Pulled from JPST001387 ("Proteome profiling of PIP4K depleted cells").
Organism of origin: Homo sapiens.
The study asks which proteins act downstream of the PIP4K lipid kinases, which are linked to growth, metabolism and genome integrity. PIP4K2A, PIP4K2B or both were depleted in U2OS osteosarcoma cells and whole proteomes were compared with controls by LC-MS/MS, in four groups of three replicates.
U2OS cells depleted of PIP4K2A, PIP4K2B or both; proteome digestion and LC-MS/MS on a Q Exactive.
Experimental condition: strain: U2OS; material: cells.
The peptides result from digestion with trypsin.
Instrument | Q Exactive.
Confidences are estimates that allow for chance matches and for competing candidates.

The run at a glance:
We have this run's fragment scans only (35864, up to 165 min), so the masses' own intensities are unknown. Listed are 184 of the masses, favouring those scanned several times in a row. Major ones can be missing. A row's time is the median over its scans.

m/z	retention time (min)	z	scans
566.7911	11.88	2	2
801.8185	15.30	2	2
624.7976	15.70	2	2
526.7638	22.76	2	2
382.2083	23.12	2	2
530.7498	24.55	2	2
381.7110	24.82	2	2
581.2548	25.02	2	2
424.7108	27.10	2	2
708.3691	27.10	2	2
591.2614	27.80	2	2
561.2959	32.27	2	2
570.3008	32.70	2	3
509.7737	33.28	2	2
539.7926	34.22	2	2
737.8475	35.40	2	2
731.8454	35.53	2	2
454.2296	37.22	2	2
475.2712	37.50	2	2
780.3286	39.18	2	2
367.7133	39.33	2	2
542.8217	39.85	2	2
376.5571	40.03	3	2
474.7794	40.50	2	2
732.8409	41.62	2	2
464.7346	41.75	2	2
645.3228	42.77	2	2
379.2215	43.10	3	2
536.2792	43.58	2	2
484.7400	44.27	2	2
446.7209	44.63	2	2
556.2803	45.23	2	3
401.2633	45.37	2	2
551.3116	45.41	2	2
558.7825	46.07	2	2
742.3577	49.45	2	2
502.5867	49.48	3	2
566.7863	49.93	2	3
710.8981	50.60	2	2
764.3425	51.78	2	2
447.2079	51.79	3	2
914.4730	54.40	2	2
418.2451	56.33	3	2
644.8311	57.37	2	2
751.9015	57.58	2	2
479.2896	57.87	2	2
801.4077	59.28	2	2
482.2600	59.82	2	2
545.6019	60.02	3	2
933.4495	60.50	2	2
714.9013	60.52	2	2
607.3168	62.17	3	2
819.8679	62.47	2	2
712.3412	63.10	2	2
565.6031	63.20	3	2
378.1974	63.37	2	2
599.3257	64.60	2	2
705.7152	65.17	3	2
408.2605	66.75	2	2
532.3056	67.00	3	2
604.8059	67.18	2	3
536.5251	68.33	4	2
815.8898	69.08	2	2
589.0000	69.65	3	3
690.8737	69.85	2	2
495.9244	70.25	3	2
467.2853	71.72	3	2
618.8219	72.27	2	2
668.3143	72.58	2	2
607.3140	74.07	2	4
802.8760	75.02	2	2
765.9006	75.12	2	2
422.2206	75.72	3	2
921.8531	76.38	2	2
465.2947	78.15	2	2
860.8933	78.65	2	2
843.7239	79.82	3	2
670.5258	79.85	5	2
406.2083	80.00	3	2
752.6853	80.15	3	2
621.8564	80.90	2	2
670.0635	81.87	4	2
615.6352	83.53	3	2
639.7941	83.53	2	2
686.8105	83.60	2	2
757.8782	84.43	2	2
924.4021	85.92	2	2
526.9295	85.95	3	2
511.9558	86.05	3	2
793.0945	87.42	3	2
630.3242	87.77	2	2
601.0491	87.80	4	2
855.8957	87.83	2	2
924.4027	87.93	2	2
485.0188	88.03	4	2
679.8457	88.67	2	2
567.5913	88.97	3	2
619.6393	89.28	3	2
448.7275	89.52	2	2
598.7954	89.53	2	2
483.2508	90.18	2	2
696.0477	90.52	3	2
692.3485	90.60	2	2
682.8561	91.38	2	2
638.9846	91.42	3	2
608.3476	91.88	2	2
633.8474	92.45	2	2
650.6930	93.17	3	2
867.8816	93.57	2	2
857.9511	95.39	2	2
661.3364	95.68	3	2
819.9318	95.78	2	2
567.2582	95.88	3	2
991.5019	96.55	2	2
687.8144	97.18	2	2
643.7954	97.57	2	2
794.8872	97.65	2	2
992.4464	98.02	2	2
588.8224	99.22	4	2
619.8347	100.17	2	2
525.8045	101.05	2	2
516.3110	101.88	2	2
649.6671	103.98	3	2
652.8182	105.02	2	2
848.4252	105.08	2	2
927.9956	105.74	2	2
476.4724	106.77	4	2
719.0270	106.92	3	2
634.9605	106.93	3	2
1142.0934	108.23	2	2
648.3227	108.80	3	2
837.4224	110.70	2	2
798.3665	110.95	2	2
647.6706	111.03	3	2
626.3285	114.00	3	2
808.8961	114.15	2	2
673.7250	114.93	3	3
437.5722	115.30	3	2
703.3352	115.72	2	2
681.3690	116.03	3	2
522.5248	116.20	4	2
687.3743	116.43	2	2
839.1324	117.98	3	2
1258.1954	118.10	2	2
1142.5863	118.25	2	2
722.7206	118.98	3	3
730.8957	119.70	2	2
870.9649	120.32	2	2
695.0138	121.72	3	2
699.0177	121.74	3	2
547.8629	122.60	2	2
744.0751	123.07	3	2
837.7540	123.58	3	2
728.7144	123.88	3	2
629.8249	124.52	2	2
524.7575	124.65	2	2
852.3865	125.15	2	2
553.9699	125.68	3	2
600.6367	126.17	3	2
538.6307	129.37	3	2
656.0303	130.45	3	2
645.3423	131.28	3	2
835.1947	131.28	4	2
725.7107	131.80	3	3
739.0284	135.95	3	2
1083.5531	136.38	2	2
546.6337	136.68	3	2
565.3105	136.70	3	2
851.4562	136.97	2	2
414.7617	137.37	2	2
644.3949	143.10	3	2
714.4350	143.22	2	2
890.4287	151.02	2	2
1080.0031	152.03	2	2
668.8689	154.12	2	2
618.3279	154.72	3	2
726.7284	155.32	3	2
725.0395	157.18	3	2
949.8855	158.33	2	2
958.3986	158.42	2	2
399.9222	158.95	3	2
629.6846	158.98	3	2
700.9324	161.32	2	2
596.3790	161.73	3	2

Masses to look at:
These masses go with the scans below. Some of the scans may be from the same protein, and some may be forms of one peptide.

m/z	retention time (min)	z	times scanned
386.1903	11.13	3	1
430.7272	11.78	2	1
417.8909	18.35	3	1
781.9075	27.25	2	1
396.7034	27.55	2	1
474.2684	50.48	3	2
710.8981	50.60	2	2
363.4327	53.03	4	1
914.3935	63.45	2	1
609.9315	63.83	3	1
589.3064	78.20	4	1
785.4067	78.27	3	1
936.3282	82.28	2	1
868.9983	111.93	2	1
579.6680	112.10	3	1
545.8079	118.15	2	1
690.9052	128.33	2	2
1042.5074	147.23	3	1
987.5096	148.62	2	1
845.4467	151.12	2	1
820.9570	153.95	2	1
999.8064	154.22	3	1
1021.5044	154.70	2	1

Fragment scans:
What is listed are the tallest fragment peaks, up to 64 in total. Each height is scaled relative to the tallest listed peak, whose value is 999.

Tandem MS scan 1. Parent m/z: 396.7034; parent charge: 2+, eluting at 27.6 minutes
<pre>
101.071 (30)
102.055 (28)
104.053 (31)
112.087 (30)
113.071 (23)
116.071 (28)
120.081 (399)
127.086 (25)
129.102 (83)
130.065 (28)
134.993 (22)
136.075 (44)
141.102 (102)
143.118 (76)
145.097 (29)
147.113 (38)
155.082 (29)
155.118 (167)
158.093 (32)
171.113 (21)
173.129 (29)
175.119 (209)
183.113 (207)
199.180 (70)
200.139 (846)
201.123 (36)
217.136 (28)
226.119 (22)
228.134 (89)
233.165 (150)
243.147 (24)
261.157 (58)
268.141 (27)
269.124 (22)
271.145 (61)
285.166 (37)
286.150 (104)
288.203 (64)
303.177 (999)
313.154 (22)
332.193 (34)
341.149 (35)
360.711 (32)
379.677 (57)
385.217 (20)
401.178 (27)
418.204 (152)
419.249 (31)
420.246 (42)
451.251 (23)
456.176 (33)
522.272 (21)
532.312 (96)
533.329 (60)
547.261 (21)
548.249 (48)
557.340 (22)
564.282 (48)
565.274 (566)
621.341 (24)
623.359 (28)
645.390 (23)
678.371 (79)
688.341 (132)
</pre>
Labelled peaks: none
First choice: no reliable match

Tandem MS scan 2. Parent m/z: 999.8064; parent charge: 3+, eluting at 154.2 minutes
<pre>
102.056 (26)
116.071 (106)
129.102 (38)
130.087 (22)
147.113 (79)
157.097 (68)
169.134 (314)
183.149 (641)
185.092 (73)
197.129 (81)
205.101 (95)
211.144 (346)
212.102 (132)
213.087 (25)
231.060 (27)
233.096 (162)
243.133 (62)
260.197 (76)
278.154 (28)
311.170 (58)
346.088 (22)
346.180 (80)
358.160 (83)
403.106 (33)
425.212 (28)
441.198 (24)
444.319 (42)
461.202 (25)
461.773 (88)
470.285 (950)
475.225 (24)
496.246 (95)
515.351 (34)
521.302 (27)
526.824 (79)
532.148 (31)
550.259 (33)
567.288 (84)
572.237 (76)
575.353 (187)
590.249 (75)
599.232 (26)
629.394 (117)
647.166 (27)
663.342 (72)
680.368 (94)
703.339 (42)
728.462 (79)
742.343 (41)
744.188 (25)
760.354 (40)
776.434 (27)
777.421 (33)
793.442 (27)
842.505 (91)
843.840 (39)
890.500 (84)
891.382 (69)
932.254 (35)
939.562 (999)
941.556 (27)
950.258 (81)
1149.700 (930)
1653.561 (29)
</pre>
Labelled peaks:
y1 147.113
y2 260.197
y4 444.319
y5 515.351
y6 629.394
y7 728.462
y8 842.505
y9 939.562
y9++ 470.285
y10++ 526.824
y11 1149.700
y11++ 575.353
b2 233.096
b3 346.180
b4 475.225
b5 590.249
b6 703.339
b7 760.354
y1-H2O 129.102
y1-NH3 130.087
y9-NH3++ 461.773
b5-H2O 572.237
b7-H2O 742.343
a2 205.101
internal PV-CO 169.134
internal PL-CO 183.149
internal DP-CO 185.092
internal PV 197.129
internal PL 211.144
internal PN 212.102
internal DP 213.087
internal DD 231.060
internal LE 243.133
internal PNV 311.170
internal DDD 346.088
internal LED 358.160
internal PNVN 425.212
internal PNVNAA 567.288
imm(E) 102.056
First choice: TMLEDLGMDDEGDDDPVPLPNVNAAILK [secure, 99%]
Protein: S-phase kinase-associated protein 1 (SKP1, P63208)

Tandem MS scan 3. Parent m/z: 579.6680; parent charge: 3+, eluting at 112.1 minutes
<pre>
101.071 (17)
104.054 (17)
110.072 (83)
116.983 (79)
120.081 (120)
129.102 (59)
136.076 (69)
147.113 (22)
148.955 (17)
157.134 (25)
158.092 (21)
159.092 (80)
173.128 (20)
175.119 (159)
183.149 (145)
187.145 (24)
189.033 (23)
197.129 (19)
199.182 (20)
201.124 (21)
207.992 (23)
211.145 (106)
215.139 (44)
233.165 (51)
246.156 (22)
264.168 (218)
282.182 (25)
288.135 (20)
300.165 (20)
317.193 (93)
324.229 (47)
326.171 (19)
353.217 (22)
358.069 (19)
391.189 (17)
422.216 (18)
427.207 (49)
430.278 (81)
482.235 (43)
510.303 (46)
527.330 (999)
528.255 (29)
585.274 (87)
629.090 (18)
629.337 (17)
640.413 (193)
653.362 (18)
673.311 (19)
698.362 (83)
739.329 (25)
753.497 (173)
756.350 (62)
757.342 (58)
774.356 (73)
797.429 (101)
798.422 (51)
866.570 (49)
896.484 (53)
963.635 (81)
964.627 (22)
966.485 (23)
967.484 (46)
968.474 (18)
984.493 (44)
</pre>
Labelled peaks:
y1 175.119
y2 246.156
y3 317.193
y4 430.278
y5 527.330
y5++ 264.168
y6 640.413
y7 753.497
y9 963.635
b2 215.139
b6 673.311
b7 774.356
b9 984.493
y1-NH3 158.092
y3-NH3 300.165
y5-NH3 510.303
b2-H2O 197.129
b3-H2O 326.171
b7-H2O 756.350
b7-NH3 757.342
b9-H2O 966.485
b9-NH3 967.484
a2 187.145
internal PL-CO 183.149
internal PL 211.145
internal PLA 282.182
internal PLL 324.229
internal PLAA 353.217
imm(Q) 101.071
First choice: LTEQSNTPLLLPLAAR [secure, 99%]
Protein: a variant or close relative of Mitogen-activated protein kinase kinase kinase 20 (MAP3K20, Q9NYL2)

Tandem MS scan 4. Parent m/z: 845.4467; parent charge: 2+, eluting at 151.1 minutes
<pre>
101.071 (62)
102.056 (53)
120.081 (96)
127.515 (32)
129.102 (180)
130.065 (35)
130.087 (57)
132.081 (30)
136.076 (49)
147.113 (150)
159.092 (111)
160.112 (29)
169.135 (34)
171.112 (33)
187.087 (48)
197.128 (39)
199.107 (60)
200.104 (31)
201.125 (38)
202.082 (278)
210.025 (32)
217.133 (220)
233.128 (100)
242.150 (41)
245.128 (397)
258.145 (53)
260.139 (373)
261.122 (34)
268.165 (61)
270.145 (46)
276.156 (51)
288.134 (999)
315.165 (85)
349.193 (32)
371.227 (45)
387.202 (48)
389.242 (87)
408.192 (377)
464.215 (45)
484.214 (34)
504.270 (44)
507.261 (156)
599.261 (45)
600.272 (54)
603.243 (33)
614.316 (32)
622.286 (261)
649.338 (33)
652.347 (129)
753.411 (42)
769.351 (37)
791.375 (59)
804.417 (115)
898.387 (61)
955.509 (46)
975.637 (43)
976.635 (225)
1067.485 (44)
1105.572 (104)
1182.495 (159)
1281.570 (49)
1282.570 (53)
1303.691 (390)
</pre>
Labelled peaks:
y1 147.113
y3 349.193
y4 464.215
y10 1105.572
y12 1303.691
y12++ 652.347
b2 288.134
b3 387.202
y1-H2O 129.102
y1-NH3 130.087
y2-NH3 201.125
a2 260.139
internal PTSLQS 614.316
imm(Q) 101.071
imm(W) 159.092
First choice: TWVPTSLQSLIDMAK [probable, 90%]
Protein: Tuftelin-interacting protein 11 (TFIP11, Q9UBB9)

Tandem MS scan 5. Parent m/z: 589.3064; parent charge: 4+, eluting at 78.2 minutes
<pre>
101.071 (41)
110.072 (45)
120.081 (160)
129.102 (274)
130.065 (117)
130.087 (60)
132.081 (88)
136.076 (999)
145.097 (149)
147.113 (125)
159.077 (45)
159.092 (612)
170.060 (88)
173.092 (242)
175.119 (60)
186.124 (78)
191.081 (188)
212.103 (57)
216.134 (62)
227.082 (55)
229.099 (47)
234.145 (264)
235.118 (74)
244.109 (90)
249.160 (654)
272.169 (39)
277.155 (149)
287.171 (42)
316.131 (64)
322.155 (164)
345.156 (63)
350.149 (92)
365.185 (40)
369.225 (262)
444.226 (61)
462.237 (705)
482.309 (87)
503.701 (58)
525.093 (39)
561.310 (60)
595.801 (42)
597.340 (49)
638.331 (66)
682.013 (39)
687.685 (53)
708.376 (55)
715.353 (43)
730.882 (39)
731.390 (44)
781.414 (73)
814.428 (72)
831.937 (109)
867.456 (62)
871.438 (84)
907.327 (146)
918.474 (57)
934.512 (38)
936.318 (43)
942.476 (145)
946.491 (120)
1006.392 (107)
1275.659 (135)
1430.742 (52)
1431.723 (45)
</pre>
Labelled peaks:
y1 147.113
y2 234.145
y3 365.185
y4 462.237
y5 561.310
y6 708.376
y7 871.438
y8 942.476
y11 1275.659
y11++ 638.331
y14++ 781.414
y15++ 831.937
y16++ 867.456
y18++ 946.491
b2 277.155
y1-H2O 129.102
y1-NH3 130.087
y2-H2O 216.134
y4-H2O 444.226
a2 249.160
internal TA-CO 145.097
internal GT 159.077
internal TA 173.092
internal GK 186.124
internal PM 229.099
internal PH 235.118
internal WG 244.109
internal TGK 287.171
internal PMS 316.131
internal YW-CO 322.155
internal WGT 345.156
internal YW 350.149
internal PHVAYF 715.353
imm(H) 110.072
imm(F) 120.081
imm(Y) 136.076
imm(W) 159.092
First choice: IYWGTATTGKPHVAYFVPMSK [secure, 99%]
Protein: Tyrosine--tRNA ligase, cytoplasmic (YARS1, P54577)

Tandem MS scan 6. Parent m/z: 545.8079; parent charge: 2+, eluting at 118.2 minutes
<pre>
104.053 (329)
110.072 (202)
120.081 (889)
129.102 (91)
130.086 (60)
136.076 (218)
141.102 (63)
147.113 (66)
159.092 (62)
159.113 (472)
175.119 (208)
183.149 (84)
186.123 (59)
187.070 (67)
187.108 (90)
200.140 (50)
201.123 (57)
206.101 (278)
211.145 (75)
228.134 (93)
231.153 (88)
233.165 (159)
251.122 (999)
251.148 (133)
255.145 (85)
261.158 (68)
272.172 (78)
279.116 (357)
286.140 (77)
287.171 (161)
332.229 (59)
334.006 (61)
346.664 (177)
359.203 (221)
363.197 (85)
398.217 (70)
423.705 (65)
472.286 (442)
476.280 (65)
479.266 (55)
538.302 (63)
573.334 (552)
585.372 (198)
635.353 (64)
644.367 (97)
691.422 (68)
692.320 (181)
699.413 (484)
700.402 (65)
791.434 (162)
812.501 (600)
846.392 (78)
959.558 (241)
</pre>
Labelled peaks:
y1 175.119
y2 272.172
y3 359.203
y4 472.286
y5 585.372
y6 699.413
y7 812.501
y8 959.558
b2 279.116
y2-NH3 255.145
y4-NH3++ 228.134
a2 251.122
internal LS 201.123
internal FL-CO 233.165
internal FL 261.158
imm(M) 104.053
imm(F) 120.081
First choice: MFLNLLSPR [secure, 99%]
Protein: GTP-binding protein 1 (GTPBP1, O00178)

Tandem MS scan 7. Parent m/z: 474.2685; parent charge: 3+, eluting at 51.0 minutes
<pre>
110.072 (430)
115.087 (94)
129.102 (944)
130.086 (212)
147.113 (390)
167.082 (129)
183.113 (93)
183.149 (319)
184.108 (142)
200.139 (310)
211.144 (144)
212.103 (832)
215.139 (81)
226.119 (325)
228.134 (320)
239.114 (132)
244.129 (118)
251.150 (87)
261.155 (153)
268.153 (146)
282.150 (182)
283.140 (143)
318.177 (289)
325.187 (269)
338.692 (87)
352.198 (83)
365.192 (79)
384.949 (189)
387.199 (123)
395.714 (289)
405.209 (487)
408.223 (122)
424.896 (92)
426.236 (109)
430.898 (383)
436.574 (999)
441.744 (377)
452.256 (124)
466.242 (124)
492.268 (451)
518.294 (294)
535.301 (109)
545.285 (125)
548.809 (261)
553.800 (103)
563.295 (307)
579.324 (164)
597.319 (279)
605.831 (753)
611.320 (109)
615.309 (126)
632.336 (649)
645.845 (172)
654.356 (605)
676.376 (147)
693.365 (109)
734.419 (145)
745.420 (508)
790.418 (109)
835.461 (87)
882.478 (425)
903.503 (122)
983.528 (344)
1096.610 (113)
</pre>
Labelled peaks:
y1 147.113
y2 261.155
y3 318.177
y4 405.209
y5 518.294
y6 632.336
y7 745.420
y8 882.478
y8++ 441.744
y9 983.528
y9++ 492.268
y10 1096.610
y10++ 548.809
y11++ 605.831
y12++ 654.356
y12+++ 436.574
b2 211.144
b3 325.187
b6 676.376
b6++ 338.692
b8 903.503
b8++ 452.256
y1-H2O 129.102
y1-NH3 130.086
y2-NH3 244.129
y4-H2O 387.199
y6-NH3 615.309
y11-NH3++ 597.319
y12-NH3++ 645.845
a2 183.149
internal PN-CO 184.108
internal NL-CO 200.139
internal PN 212.103
internal LT 215.139
internal NL 228.134
internal TH 239.114
internal HL 251.150
internal LTH 352.198
internal HLN 365.192
internal PNLT 426.236
internal NLTH 466.242
internal PNLTH 563.295
imm(H) 110.072
First choice: LPNLTHLNLSGNK [secure, 99%]
Protein: Acidic leucine-rich nuclear phosphoprotein 32 family member B (ANP32B, Q92688)

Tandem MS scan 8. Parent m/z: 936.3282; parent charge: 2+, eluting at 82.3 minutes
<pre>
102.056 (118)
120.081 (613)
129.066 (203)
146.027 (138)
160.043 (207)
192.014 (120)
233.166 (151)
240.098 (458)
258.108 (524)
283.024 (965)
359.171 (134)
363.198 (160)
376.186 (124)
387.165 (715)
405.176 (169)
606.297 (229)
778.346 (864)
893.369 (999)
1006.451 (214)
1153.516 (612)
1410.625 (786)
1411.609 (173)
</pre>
Labelled peaks: none
First choice: no reliable match

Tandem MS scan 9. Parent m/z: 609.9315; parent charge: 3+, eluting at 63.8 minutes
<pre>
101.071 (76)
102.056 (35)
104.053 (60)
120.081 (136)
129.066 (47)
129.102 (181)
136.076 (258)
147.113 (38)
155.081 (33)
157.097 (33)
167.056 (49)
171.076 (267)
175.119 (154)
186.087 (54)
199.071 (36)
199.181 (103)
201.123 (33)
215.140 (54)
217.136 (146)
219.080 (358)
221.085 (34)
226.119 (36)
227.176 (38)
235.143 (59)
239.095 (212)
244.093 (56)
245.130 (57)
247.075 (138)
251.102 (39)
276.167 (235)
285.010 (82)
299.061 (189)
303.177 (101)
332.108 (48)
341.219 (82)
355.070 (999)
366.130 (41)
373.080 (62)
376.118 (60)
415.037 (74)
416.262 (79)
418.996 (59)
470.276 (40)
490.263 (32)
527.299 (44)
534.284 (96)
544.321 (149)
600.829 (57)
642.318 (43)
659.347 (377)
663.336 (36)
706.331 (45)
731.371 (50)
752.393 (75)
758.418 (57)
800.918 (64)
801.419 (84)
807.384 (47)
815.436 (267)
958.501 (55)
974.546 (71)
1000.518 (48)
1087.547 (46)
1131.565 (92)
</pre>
Labelled peaks:
y1 175.119
y2 303.177
y3 416.262
y4 544.321
y5 659.347
y6 758.418
y7 815.436
y9 1000.518
y10 1087.547
b2 247.075
b3 376.118
y4-NH3 527.299
y5-NH3 642.318
a2 219.080
internal ESD 332.108
internal SDY 366.130
imm(Q) 101.071
imm(E) 102.056
imm(M) 104.053
imm(Y) 136.076
First choice: DMESDYSGQGVDQLQR [secure, 99%]
Protein: Thymidylate synthase (TYMS, P04818)

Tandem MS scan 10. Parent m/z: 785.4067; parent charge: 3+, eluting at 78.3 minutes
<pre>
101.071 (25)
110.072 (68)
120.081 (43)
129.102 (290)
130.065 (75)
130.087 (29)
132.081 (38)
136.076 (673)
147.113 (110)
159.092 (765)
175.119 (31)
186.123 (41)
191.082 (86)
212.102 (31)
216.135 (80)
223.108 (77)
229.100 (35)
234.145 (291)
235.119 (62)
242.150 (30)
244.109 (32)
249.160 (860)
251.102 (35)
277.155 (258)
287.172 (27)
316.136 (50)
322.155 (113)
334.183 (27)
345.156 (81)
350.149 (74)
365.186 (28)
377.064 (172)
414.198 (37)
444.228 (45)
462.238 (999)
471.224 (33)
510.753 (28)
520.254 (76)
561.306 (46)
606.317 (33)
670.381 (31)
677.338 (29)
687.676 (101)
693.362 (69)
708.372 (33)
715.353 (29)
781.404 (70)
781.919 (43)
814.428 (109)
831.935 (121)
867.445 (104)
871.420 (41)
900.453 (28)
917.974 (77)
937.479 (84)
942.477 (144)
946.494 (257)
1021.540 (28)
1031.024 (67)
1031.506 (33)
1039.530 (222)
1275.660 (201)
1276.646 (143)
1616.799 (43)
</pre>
Same neutral mass as scan 5, in a different charge state and at about the same time. Recurring here: that scan's y5, y6, y8, y11, y14++, y15++, y16++ and y18++.
Labelled peaks:
y1 147.113
y2 234.145
y3 365.186
y4 462.238
y5 561.306
y6 708.372
y8 942.477
y11 1275.660
y14++ 781.404
y15++ 831.935
y16++ 867.445
y17++ 917.974
y18++ 946.494
y19++ 1039.530
b2 277.155
b4 520.254
y1-H2O 129.102
y1-NH3 130.087
y2-H2O 216.135
y4-H2O 444.228
y4-NH3++ 223.108
y12-H2O++ 693.362
y18-H2O++ 937.479
y19-NH3++ 1031.024
a2 249.160
internal GK 186.123
internal PM 229.100
internal PH 235.119
internal WG 244.109
internal TGK 287.172
internal YW-CO 322.155
internal WGT 345.156
internal YW 350.149
internal PHVAYF 715.353
imm(H) 110.072
imm(F) 120.081
imm(Y) 136.076
imm(W) 159.092
First choice: IYWGTATTGKPHVAYFVPMSK [secure, 99%]
Protein: Tyrosine--tRNA ligase, cytoplasmic (YARS1, P54577)

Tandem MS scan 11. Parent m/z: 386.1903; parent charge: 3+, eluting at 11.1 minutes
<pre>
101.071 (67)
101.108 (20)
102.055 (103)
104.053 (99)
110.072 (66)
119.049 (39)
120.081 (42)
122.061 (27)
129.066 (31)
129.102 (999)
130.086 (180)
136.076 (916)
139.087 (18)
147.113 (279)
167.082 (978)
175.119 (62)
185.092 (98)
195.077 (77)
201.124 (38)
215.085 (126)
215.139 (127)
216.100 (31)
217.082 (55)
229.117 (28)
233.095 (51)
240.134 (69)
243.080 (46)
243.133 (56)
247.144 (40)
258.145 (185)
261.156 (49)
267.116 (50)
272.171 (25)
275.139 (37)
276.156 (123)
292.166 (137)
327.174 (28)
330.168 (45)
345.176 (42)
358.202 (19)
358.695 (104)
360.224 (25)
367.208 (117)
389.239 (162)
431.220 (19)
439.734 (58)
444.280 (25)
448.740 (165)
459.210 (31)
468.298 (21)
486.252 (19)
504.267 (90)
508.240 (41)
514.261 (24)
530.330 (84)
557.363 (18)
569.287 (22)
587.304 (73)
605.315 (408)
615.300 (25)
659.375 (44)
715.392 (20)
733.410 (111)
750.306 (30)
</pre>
Labelled peaks:
y1 147.113
y2 276.156
y3 389.239
y4 504.267
y5 605.315
y6 733.410
y6++ 367.208
y7++ 448.740
y8++ 514.261
y1-H2O 129.102
y1-NH3 130.086
y2-H2O 258.145
y4-H2O 486.252
y5-H2O 587.304
y6-H2O 715.392
y6-H2O++ 358.202
y6-NH3++ 358.695
y7-H2O++ 439.734
b2-H2O 243.080
b6-H2O 750.306
a1 102.055
a2 233.095
internal DL-CO 201.124
internal LE-CO 215.139
internal TD 217.082
internal DL 229.117
internal LE 243.133
internal YK 292.166
internal TDL 330.168
internal KTD 345.176
internal TDLE 459.210
internal YKTD 508.240
imm(K) 101.108
imm(M) 104.053
imm(Y) 136.076
First choice: EMYKTDLEK [secure, 99%]
Protein: Annexin A2 (ANXA2, P07355) (or a close relative)

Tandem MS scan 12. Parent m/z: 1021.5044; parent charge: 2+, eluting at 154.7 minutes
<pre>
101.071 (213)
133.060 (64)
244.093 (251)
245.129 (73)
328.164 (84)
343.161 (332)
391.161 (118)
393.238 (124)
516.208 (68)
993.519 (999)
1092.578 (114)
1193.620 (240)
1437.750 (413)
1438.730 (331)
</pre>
Labelled peaks:
y8 993.519
y9 1092.578
y10 1193.620
y12 1437.750
b3 343.161
internal DQ 244.093
internal PF 245.129
internal DQF 391.161
imm(Q) 101.071
First choice: VDQFDPFTVPTISFIC[+57.0215]R [probable, 90%]
Protein: DNA primase small subunit (PRIM1, P49642)

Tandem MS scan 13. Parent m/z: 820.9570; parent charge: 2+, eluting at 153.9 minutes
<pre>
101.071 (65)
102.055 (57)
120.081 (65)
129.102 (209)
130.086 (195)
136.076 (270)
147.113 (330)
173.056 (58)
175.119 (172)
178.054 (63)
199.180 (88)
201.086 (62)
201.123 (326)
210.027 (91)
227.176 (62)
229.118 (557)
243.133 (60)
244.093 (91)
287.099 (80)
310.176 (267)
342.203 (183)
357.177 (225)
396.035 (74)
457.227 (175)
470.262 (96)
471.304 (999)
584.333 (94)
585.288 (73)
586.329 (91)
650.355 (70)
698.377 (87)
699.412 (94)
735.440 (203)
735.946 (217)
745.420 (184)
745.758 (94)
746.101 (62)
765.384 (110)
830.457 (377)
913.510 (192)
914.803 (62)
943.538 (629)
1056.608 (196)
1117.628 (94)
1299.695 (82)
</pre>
Labelled peaks:
y1 175.119
y4 471.304
y5 586.329
y6 699.412
y7 830.457
y8 943.538
y9 1056.608
y11 1299.695
y11++ 650.355
b2 229.118
b3 342.203
b4 457.227
b5 585.288
b6 698.377
y10-NH3++ 584.333
a2 201.123
internal LL-CO 199.180
internal LL 227.176
internal DQ 244.093
internal LDQ 357.177
internal LLDQ 470.262
imm(Q) 101.071
First choice: DLLDQILMLDPAKR [secure, 99%]
Protein: Serine/threonine-protein kinase PRP4 homolog (PRP4K, Q13523)

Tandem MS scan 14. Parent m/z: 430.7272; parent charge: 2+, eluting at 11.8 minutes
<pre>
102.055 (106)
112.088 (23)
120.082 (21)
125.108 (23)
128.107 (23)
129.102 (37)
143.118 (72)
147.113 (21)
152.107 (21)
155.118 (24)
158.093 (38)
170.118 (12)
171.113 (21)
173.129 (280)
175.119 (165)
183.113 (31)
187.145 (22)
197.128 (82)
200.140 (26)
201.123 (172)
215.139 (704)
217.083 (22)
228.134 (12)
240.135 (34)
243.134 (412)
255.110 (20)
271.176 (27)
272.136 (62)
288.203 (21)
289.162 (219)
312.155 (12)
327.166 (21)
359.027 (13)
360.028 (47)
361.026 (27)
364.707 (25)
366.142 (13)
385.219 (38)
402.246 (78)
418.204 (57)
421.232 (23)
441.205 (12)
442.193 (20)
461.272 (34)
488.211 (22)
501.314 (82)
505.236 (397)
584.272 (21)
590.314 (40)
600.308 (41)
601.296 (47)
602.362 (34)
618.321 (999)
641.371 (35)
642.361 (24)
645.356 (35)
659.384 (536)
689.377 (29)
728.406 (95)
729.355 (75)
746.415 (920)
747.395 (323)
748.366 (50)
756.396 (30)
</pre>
Labelled peaks:
y1 175.119
y2 289.162
y3 418.204
y4 505.236
y5 618.321
b2 243.134
y1-NH3 158.093
y2-NH3 272.136
y4-NH3 488.211
y5-H2O 600.308
y5-NH3 601.296
y6-H2O 729.355
a2 215.139
internal SE 217.083
imm(E) 102.055
imm(R-NH3) 112.088
First choice: LELSENR [secure, 99%]
Protein: Acidic leucine-rich nuclear phosphoprotein 32 family member B (ANP32B, Q92688)
Looks chimeric with: ISGTVNIR/2 at m/z 430.25, with b2 201.123, y2 288.203, y3 402.246, y4 501.314, y5 602.362, y6 659.384, y7 746.415

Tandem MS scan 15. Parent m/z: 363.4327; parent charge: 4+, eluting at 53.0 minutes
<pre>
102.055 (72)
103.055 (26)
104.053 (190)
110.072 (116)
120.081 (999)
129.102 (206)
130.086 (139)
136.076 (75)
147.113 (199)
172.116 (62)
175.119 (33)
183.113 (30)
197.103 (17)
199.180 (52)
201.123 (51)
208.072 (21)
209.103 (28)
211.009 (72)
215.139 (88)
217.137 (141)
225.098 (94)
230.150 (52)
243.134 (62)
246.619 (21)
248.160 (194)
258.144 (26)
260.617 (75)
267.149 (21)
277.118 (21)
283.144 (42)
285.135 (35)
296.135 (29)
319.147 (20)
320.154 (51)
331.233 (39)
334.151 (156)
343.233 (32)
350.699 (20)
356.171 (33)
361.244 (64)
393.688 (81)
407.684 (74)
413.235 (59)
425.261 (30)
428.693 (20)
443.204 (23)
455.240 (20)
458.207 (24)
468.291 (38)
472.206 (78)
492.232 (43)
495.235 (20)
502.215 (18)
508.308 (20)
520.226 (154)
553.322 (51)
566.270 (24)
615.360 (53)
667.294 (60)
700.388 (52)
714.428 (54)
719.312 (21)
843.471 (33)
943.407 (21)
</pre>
Labelled peaks:
y1 147.113
y2 248.160
y3 361.244
y4 508.308
b2 225.098
b5 520.226
b5++ 260.617
b6 667.294
b6++ 334.151
b7++ 407.684
b8 943.407
b8++ 472.206
y1-H2O 129.102
y1-NH3 130.086
y2-H2O 230.150
y3-H2O 343.233
b5-H2O 502.215
a2 197.103
a5 492.232
internal AH 209.103
internal LT 215.139
internal FE 277.118
internal HF 285.135
internal HSA 296.135
internal AHF 356.171
internal SAHF 443.204
imm(E) 102.055
imm(H) 110.072
imm(F) 120.081
First choice: SHSAHFFEFLTK [secure, 99%]
Protein: D-dopachrome decarboxylase (DDT, P30046) (or a close relative)
Looks chimeric with: MLEVFHAIK/3 at m/z 363.20, with y3 331.233, y4 468.291, y5 615.360, y6 714.428, y7 843.471

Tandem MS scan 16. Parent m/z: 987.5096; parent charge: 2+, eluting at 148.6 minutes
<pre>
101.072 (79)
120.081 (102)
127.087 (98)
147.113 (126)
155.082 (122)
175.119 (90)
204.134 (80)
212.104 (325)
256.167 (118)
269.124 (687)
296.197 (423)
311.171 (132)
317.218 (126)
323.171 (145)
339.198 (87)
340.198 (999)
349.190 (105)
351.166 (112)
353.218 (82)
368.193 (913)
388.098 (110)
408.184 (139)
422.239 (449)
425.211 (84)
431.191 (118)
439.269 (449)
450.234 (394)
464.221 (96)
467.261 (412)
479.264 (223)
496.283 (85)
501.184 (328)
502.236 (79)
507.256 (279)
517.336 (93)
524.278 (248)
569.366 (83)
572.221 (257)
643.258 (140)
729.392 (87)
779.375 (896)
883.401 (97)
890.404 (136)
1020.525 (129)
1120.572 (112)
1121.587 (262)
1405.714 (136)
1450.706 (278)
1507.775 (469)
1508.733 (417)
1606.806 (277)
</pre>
Labelled peaks:
y1 147.113
y3 349.190
y4 464.221
y7 779.375
y9 1020.525
y14 1507.775
b2 155.082
b3 269.124
b4 368.193
b5 467.261
b6 524.278
y8-NH3 890.404
b4-NH3 351.166
b5-NH3 450.234
b6-NH3 507.256
a2 127.087
a4 340.198
a5 439.269
internal PN 212.104
internal VVG 256.167
internal PNV 311.171
internal VVGP 353.218
internal PFAD 431.191
imm(Q) 101.072
imm(F) 120.081
First choice: GPNVVGPYGLLQPFADAMK [secure, 99%]
Protein: NADH-ubiquinone oxidoreductase chain 1 (MT-ND1, P03886)

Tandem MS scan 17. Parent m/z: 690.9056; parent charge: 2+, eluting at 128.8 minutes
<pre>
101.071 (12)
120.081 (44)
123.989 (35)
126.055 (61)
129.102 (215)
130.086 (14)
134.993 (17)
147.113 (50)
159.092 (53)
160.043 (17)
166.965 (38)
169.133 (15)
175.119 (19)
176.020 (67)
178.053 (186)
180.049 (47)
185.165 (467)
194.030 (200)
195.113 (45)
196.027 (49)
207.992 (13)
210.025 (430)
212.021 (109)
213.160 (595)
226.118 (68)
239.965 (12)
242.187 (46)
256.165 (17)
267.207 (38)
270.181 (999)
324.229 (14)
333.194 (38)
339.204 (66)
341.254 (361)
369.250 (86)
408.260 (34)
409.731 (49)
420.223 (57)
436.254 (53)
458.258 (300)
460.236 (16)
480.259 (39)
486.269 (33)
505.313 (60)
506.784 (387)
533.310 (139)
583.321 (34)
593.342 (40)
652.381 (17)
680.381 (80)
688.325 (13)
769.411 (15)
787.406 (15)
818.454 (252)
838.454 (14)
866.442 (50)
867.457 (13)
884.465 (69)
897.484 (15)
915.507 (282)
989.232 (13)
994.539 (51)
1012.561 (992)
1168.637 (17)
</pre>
Labelled peaks:
y1 147.113
y2 333.194
y3 480.259
y4 593.342
y6 818.454
y6++ 409.731
y7 915.507
y7++ 458.258
y8 1012.561
y8++ 506.784
b2 213.160
b3 270.181
b4 369.250
y1-H2O 129.102
y1-NH3 130.086
a2 185.165
a3 242.187
a4 341.254
internal PP 195.113
internal PQ 226.118
internal PQI 339.204
internal PPPQ 420.223
internal PPQI 436.254
internal PQIF 486.269
internal PPPQI 533.310
internal PPQIF 583.321
internal PPPQIF 680.381
imm(Q) 101.071
imm(F) 120.081
imm(W) 159.092
First choice: VLGVPPPQIFWK [secure, 99%]
Protein: Palladin (PALLD, Q8WX93)

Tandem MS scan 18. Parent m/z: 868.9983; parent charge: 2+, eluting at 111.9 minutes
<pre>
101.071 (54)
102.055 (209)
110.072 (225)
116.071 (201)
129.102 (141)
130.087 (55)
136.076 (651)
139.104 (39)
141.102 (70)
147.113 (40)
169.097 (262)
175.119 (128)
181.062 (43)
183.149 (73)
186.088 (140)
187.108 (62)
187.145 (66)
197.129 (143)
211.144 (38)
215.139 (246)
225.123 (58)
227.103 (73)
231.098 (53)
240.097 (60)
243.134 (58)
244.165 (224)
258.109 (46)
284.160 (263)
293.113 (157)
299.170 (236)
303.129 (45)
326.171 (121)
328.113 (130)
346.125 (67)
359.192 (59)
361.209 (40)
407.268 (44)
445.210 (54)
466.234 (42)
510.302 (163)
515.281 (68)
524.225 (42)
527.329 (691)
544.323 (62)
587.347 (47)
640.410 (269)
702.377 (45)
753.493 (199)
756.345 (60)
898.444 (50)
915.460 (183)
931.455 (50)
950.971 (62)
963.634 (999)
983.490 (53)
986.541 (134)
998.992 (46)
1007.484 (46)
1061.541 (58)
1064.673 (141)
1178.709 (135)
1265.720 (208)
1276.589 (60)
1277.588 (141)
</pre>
Same neutral mass as scan 3, in a different charge state and at about the same time. Shared peaks include scan 3's b2, y1, y5, y6, y7 and y9.
Labelled peaks:
y1 175.119
y5 527.329
y6 640.410
y7 753.493
y9 963.634
y10 1064.673
y11 1178.709
b2 215.139
y5-NH3 510.302
b2-H2O 197.129
b3-H2O 326.171
b7-H2O 756.345
a2 187.145
internal SNT 303.129
imm(Q) 101.071
imm(E) 102.055
First choice: LTEQSNTPLLLPLAAR [secure, 99%]
Protein: a variant or close relative of Mitogen-activated protein kinase kinase kinase 20 (MAP3K20, Q9NYL2)

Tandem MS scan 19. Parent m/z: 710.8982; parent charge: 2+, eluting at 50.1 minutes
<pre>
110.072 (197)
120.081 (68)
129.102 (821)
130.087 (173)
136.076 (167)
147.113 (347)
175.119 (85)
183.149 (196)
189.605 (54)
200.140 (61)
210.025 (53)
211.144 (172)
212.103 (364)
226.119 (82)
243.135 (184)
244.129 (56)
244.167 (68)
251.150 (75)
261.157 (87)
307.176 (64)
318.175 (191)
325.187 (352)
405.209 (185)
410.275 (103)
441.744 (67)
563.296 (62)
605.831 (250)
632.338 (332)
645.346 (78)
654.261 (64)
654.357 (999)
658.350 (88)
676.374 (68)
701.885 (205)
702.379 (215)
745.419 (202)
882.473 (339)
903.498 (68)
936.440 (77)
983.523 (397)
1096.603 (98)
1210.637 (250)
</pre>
Same neutral mass as scan 7, at another charge. Recurring here: scan 7's y6, y7, y8, y8++, y9, y10, y11++ and y12++.
Labelled peaks:
y1 147.113
y2 261.157
y3 318.175
y4 405.209
y6 632.338
y7 745.419
y8 882.473
y8++ 441.744
y9 983.523
y10 1096.603
y11 1210.637
y11++ 605.831
y12++ 654.357
b2 211.144
b3 325.187
b6 676.374
b8 903.498
y1-H2O 129.102
y1-NH3 130.087
y2-NH3 244.129
y12-H2O++ 645.346
b3-H2O 307.176
a2 183.149
parent-H2O++ 701.885
parent-NH3++ 702.379
internal PN 212.103
internal HL 251.150
internal PNLTH 563.296
imm(H) 110.072
First choice: LPNLTHLNLSGNK [secure, 99%]
Protein: Acidic leucine-rich nuclear phosphoprotein 32 family member B (ANP32B, Q92688)

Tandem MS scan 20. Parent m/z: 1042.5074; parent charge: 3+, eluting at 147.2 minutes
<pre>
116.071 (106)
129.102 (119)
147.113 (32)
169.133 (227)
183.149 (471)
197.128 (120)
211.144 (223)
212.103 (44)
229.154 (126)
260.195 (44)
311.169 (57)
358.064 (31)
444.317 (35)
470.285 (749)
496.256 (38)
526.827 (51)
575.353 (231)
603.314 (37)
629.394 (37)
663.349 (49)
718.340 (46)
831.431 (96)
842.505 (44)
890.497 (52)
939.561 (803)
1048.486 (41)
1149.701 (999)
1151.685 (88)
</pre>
Relative to scan 2, the neutral mass is about 128.10 Da heavier. Shared peaks include that scan's y4, y6, y8, y9, y9++, y10++, y11 and y11++. Shifted by that mass: that scan's b4 to 603.314 (b5 here), b5 to 718.340 (b6 here), b6 to 831.431 (b7 here).
Labelled peaks:
y1 147.113
y2 260.195
y4 444.317
y6 629.394
y8 842.505
y9 939.561
y9++ 470.285
y10++ 526.827
y11 1149.701
y11++ 575.353
b5 603.314
b6 718.340
b7 831.431
y1-H2O 129.102
internal PV-CO 169.133
internal PL-CO 183.149
internal PV 197.128
internal PL 211.144
internal PN 212.103
internal PNV 311.169
First choice: KTMLEDLGMDDEGDDDPVPLPNVNAAILK [probable, 90%]
Protein: S-phase kinase-associated protein 1 (SKP1, P63208)

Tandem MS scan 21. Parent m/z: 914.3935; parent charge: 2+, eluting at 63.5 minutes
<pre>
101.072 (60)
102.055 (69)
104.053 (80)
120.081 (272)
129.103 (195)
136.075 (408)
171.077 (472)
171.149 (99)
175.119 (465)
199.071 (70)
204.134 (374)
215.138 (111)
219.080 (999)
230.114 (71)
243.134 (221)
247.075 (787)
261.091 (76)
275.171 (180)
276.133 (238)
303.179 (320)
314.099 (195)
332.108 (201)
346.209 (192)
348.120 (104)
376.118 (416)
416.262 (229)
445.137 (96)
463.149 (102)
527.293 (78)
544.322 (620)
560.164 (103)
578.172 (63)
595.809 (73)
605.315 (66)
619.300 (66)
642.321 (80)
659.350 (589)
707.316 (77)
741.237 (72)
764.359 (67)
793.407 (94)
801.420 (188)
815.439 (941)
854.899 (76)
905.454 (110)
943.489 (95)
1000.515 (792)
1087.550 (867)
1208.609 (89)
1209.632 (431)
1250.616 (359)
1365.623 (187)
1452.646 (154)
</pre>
Same neutral mass as scan 9, in a different charge state and at about the same time. Shared peaks include scan 9's y1, y2, y3, y4, y5, y7, y9 and y10.
Labelled peaks:
y1 175.119
y2 303.179
y3 416.262
y4 544.322
y5 659.350
y7 815.439
y8 943.489
y9 1000.515
y10 1087.550
y11 1250.616
y12 1365.623
y13 1452.646
b2 247.075
b3 376.118
b4 463.149
b5 578.172
b6 741.237
y4-NH3 527.293
y5-NH3 642.321
b4-H2O 445.137
b5-H2O 560.164
a2 219.080
a3 348.120
internal ME 261.091
internal ESD-H2O 314.099
internal ESD 332.108
imm(Q) 101.072
imm(E) 102.055
imm(M) 104.053
imm(Y) 136.075
First choice: DMESDYSGQGVDQLQR [secure, 99%]
Protein: Thymidylate synthase (TYMS, P04818)

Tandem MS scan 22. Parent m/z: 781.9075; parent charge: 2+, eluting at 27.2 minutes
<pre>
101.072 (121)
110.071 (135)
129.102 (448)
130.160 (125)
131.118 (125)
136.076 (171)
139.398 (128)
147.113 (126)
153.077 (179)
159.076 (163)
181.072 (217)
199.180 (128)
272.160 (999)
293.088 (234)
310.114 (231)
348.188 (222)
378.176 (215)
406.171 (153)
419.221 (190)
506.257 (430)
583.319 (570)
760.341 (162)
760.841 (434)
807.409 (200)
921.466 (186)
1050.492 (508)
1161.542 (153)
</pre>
Labelled peaks:
y1 147.113
y3 348.188
y4 419.221
y5 506.257
y8 807.409
y9 921.466
y10 1050.492
b2 159.076
b3 272.160
y1-H2O 129.102
y11-NH3 1161.542
imm(Q) 101.072
First choice: SAILQENSTLSASNK [secure, 99%]
Protein: Ubiquitin carboxyl-terminal hydrolase 3 (USP3, Q9Y6I4)

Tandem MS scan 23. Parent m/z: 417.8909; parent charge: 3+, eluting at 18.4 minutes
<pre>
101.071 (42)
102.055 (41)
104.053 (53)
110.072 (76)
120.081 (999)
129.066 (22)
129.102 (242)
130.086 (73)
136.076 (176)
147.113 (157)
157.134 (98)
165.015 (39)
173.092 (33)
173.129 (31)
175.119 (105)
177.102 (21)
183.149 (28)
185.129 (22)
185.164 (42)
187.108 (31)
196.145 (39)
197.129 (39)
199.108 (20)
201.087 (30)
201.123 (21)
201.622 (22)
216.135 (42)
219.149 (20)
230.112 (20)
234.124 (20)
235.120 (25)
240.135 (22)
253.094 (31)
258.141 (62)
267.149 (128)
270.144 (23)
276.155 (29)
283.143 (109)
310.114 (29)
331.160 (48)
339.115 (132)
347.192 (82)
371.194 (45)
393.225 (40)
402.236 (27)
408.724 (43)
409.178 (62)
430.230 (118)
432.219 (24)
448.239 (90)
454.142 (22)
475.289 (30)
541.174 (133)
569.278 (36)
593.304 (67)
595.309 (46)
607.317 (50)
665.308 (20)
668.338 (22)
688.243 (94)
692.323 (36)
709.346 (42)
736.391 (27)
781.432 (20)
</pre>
Labelled peaks:
y1 147.113
y2 276.155
y3 347.192
y4 448.239
y5 595.309
y6 709.346
b2 216.135
b3 331.160
b4 430.230
y1-H2O 129.102
y1-NH3 130.086
y2-H2O 258.141
y6-NH3 692.323
b2-NH3 199.108
a4 402.236
internal TA 173.092
internal AE 201.087
imm(E) 102.055
imm(F) 120.081
First choice: SKDVINFTAEK [secure, 99%]
Protein: Molybdopterin synthase catalytic subunit (MOCS2, O96007)

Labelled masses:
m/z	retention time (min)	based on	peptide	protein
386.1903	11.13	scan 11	EMYKTDLEK	ANXA2 (or a close relative)
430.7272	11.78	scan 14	LELSENR	ANP32B
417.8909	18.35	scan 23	SKDVINFTAEK	MOCS2
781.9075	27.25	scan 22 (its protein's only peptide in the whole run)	SAILQENSTLSASNK	USP3 (rests on one peptide)
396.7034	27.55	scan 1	not assigned	-
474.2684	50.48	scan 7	LPNLTHLNLSGNK	ANP32B
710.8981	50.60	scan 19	LPNLTHLNLSGNK	ANP32B
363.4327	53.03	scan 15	SHSAHFFEFLTK	DDT (or a close relative)
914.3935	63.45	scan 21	DMESDYSGQGVDQLQR	TYMS
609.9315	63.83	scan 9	DMESDYSGQGVDQLQR	TYMS
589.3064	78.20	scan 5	IYWGTATTGKPHVAYFVPMSK	YARS1
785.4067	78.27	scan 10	IYWGTATTGKPHVAYFVPMSK	YARS1
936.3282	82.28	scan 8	not assigned	-
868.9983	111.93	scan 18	LTEQSNTPLLLPLAAR	a variant or close relative of MAP3K20
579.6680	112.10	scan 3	LTEQSNTPLLLPLAAR	a variant or close relative of MAP3K20
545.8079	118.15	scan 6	MFLNLLSPR	GTPBP1
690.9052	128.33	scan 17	VLGVPPPQIFWK	PALLD
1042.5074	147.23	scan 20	KTMLEDLGMDDEGDDDPVPLPNVNAAILK	SKP1
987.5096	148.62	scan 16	GPNVVGPYGLLQPFADAMK	MT-ND1
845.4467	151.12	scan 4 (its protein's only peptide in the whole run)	TWVPTSLQSLIDMAK	TFIP11 (rests on one peptide)
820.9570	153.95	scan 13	DLLDQILMLDPAKR	PRP4K
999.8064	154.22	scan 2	TMLEDLGMDDEGDDDPVPLPNVNAAILK	SKP1
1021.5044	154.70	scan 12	VDQFDPFTVPTISFIC[+57.0215]R	PRIM1

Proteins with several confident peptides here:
- Scans 2 and 20: 2 peptides of S-phase kinase-associated protein 1 (SKP1, P63208). These scans cover residues 28-56 of its 163 residues.
- Scans 7, 14 and 19: 2 peptides of Acidic leucine-rich nuclear phosphoprotein 32 family member B (ANP32B, Q92688). These scans cover residues 69-75 and 87-99 of its 251 residues.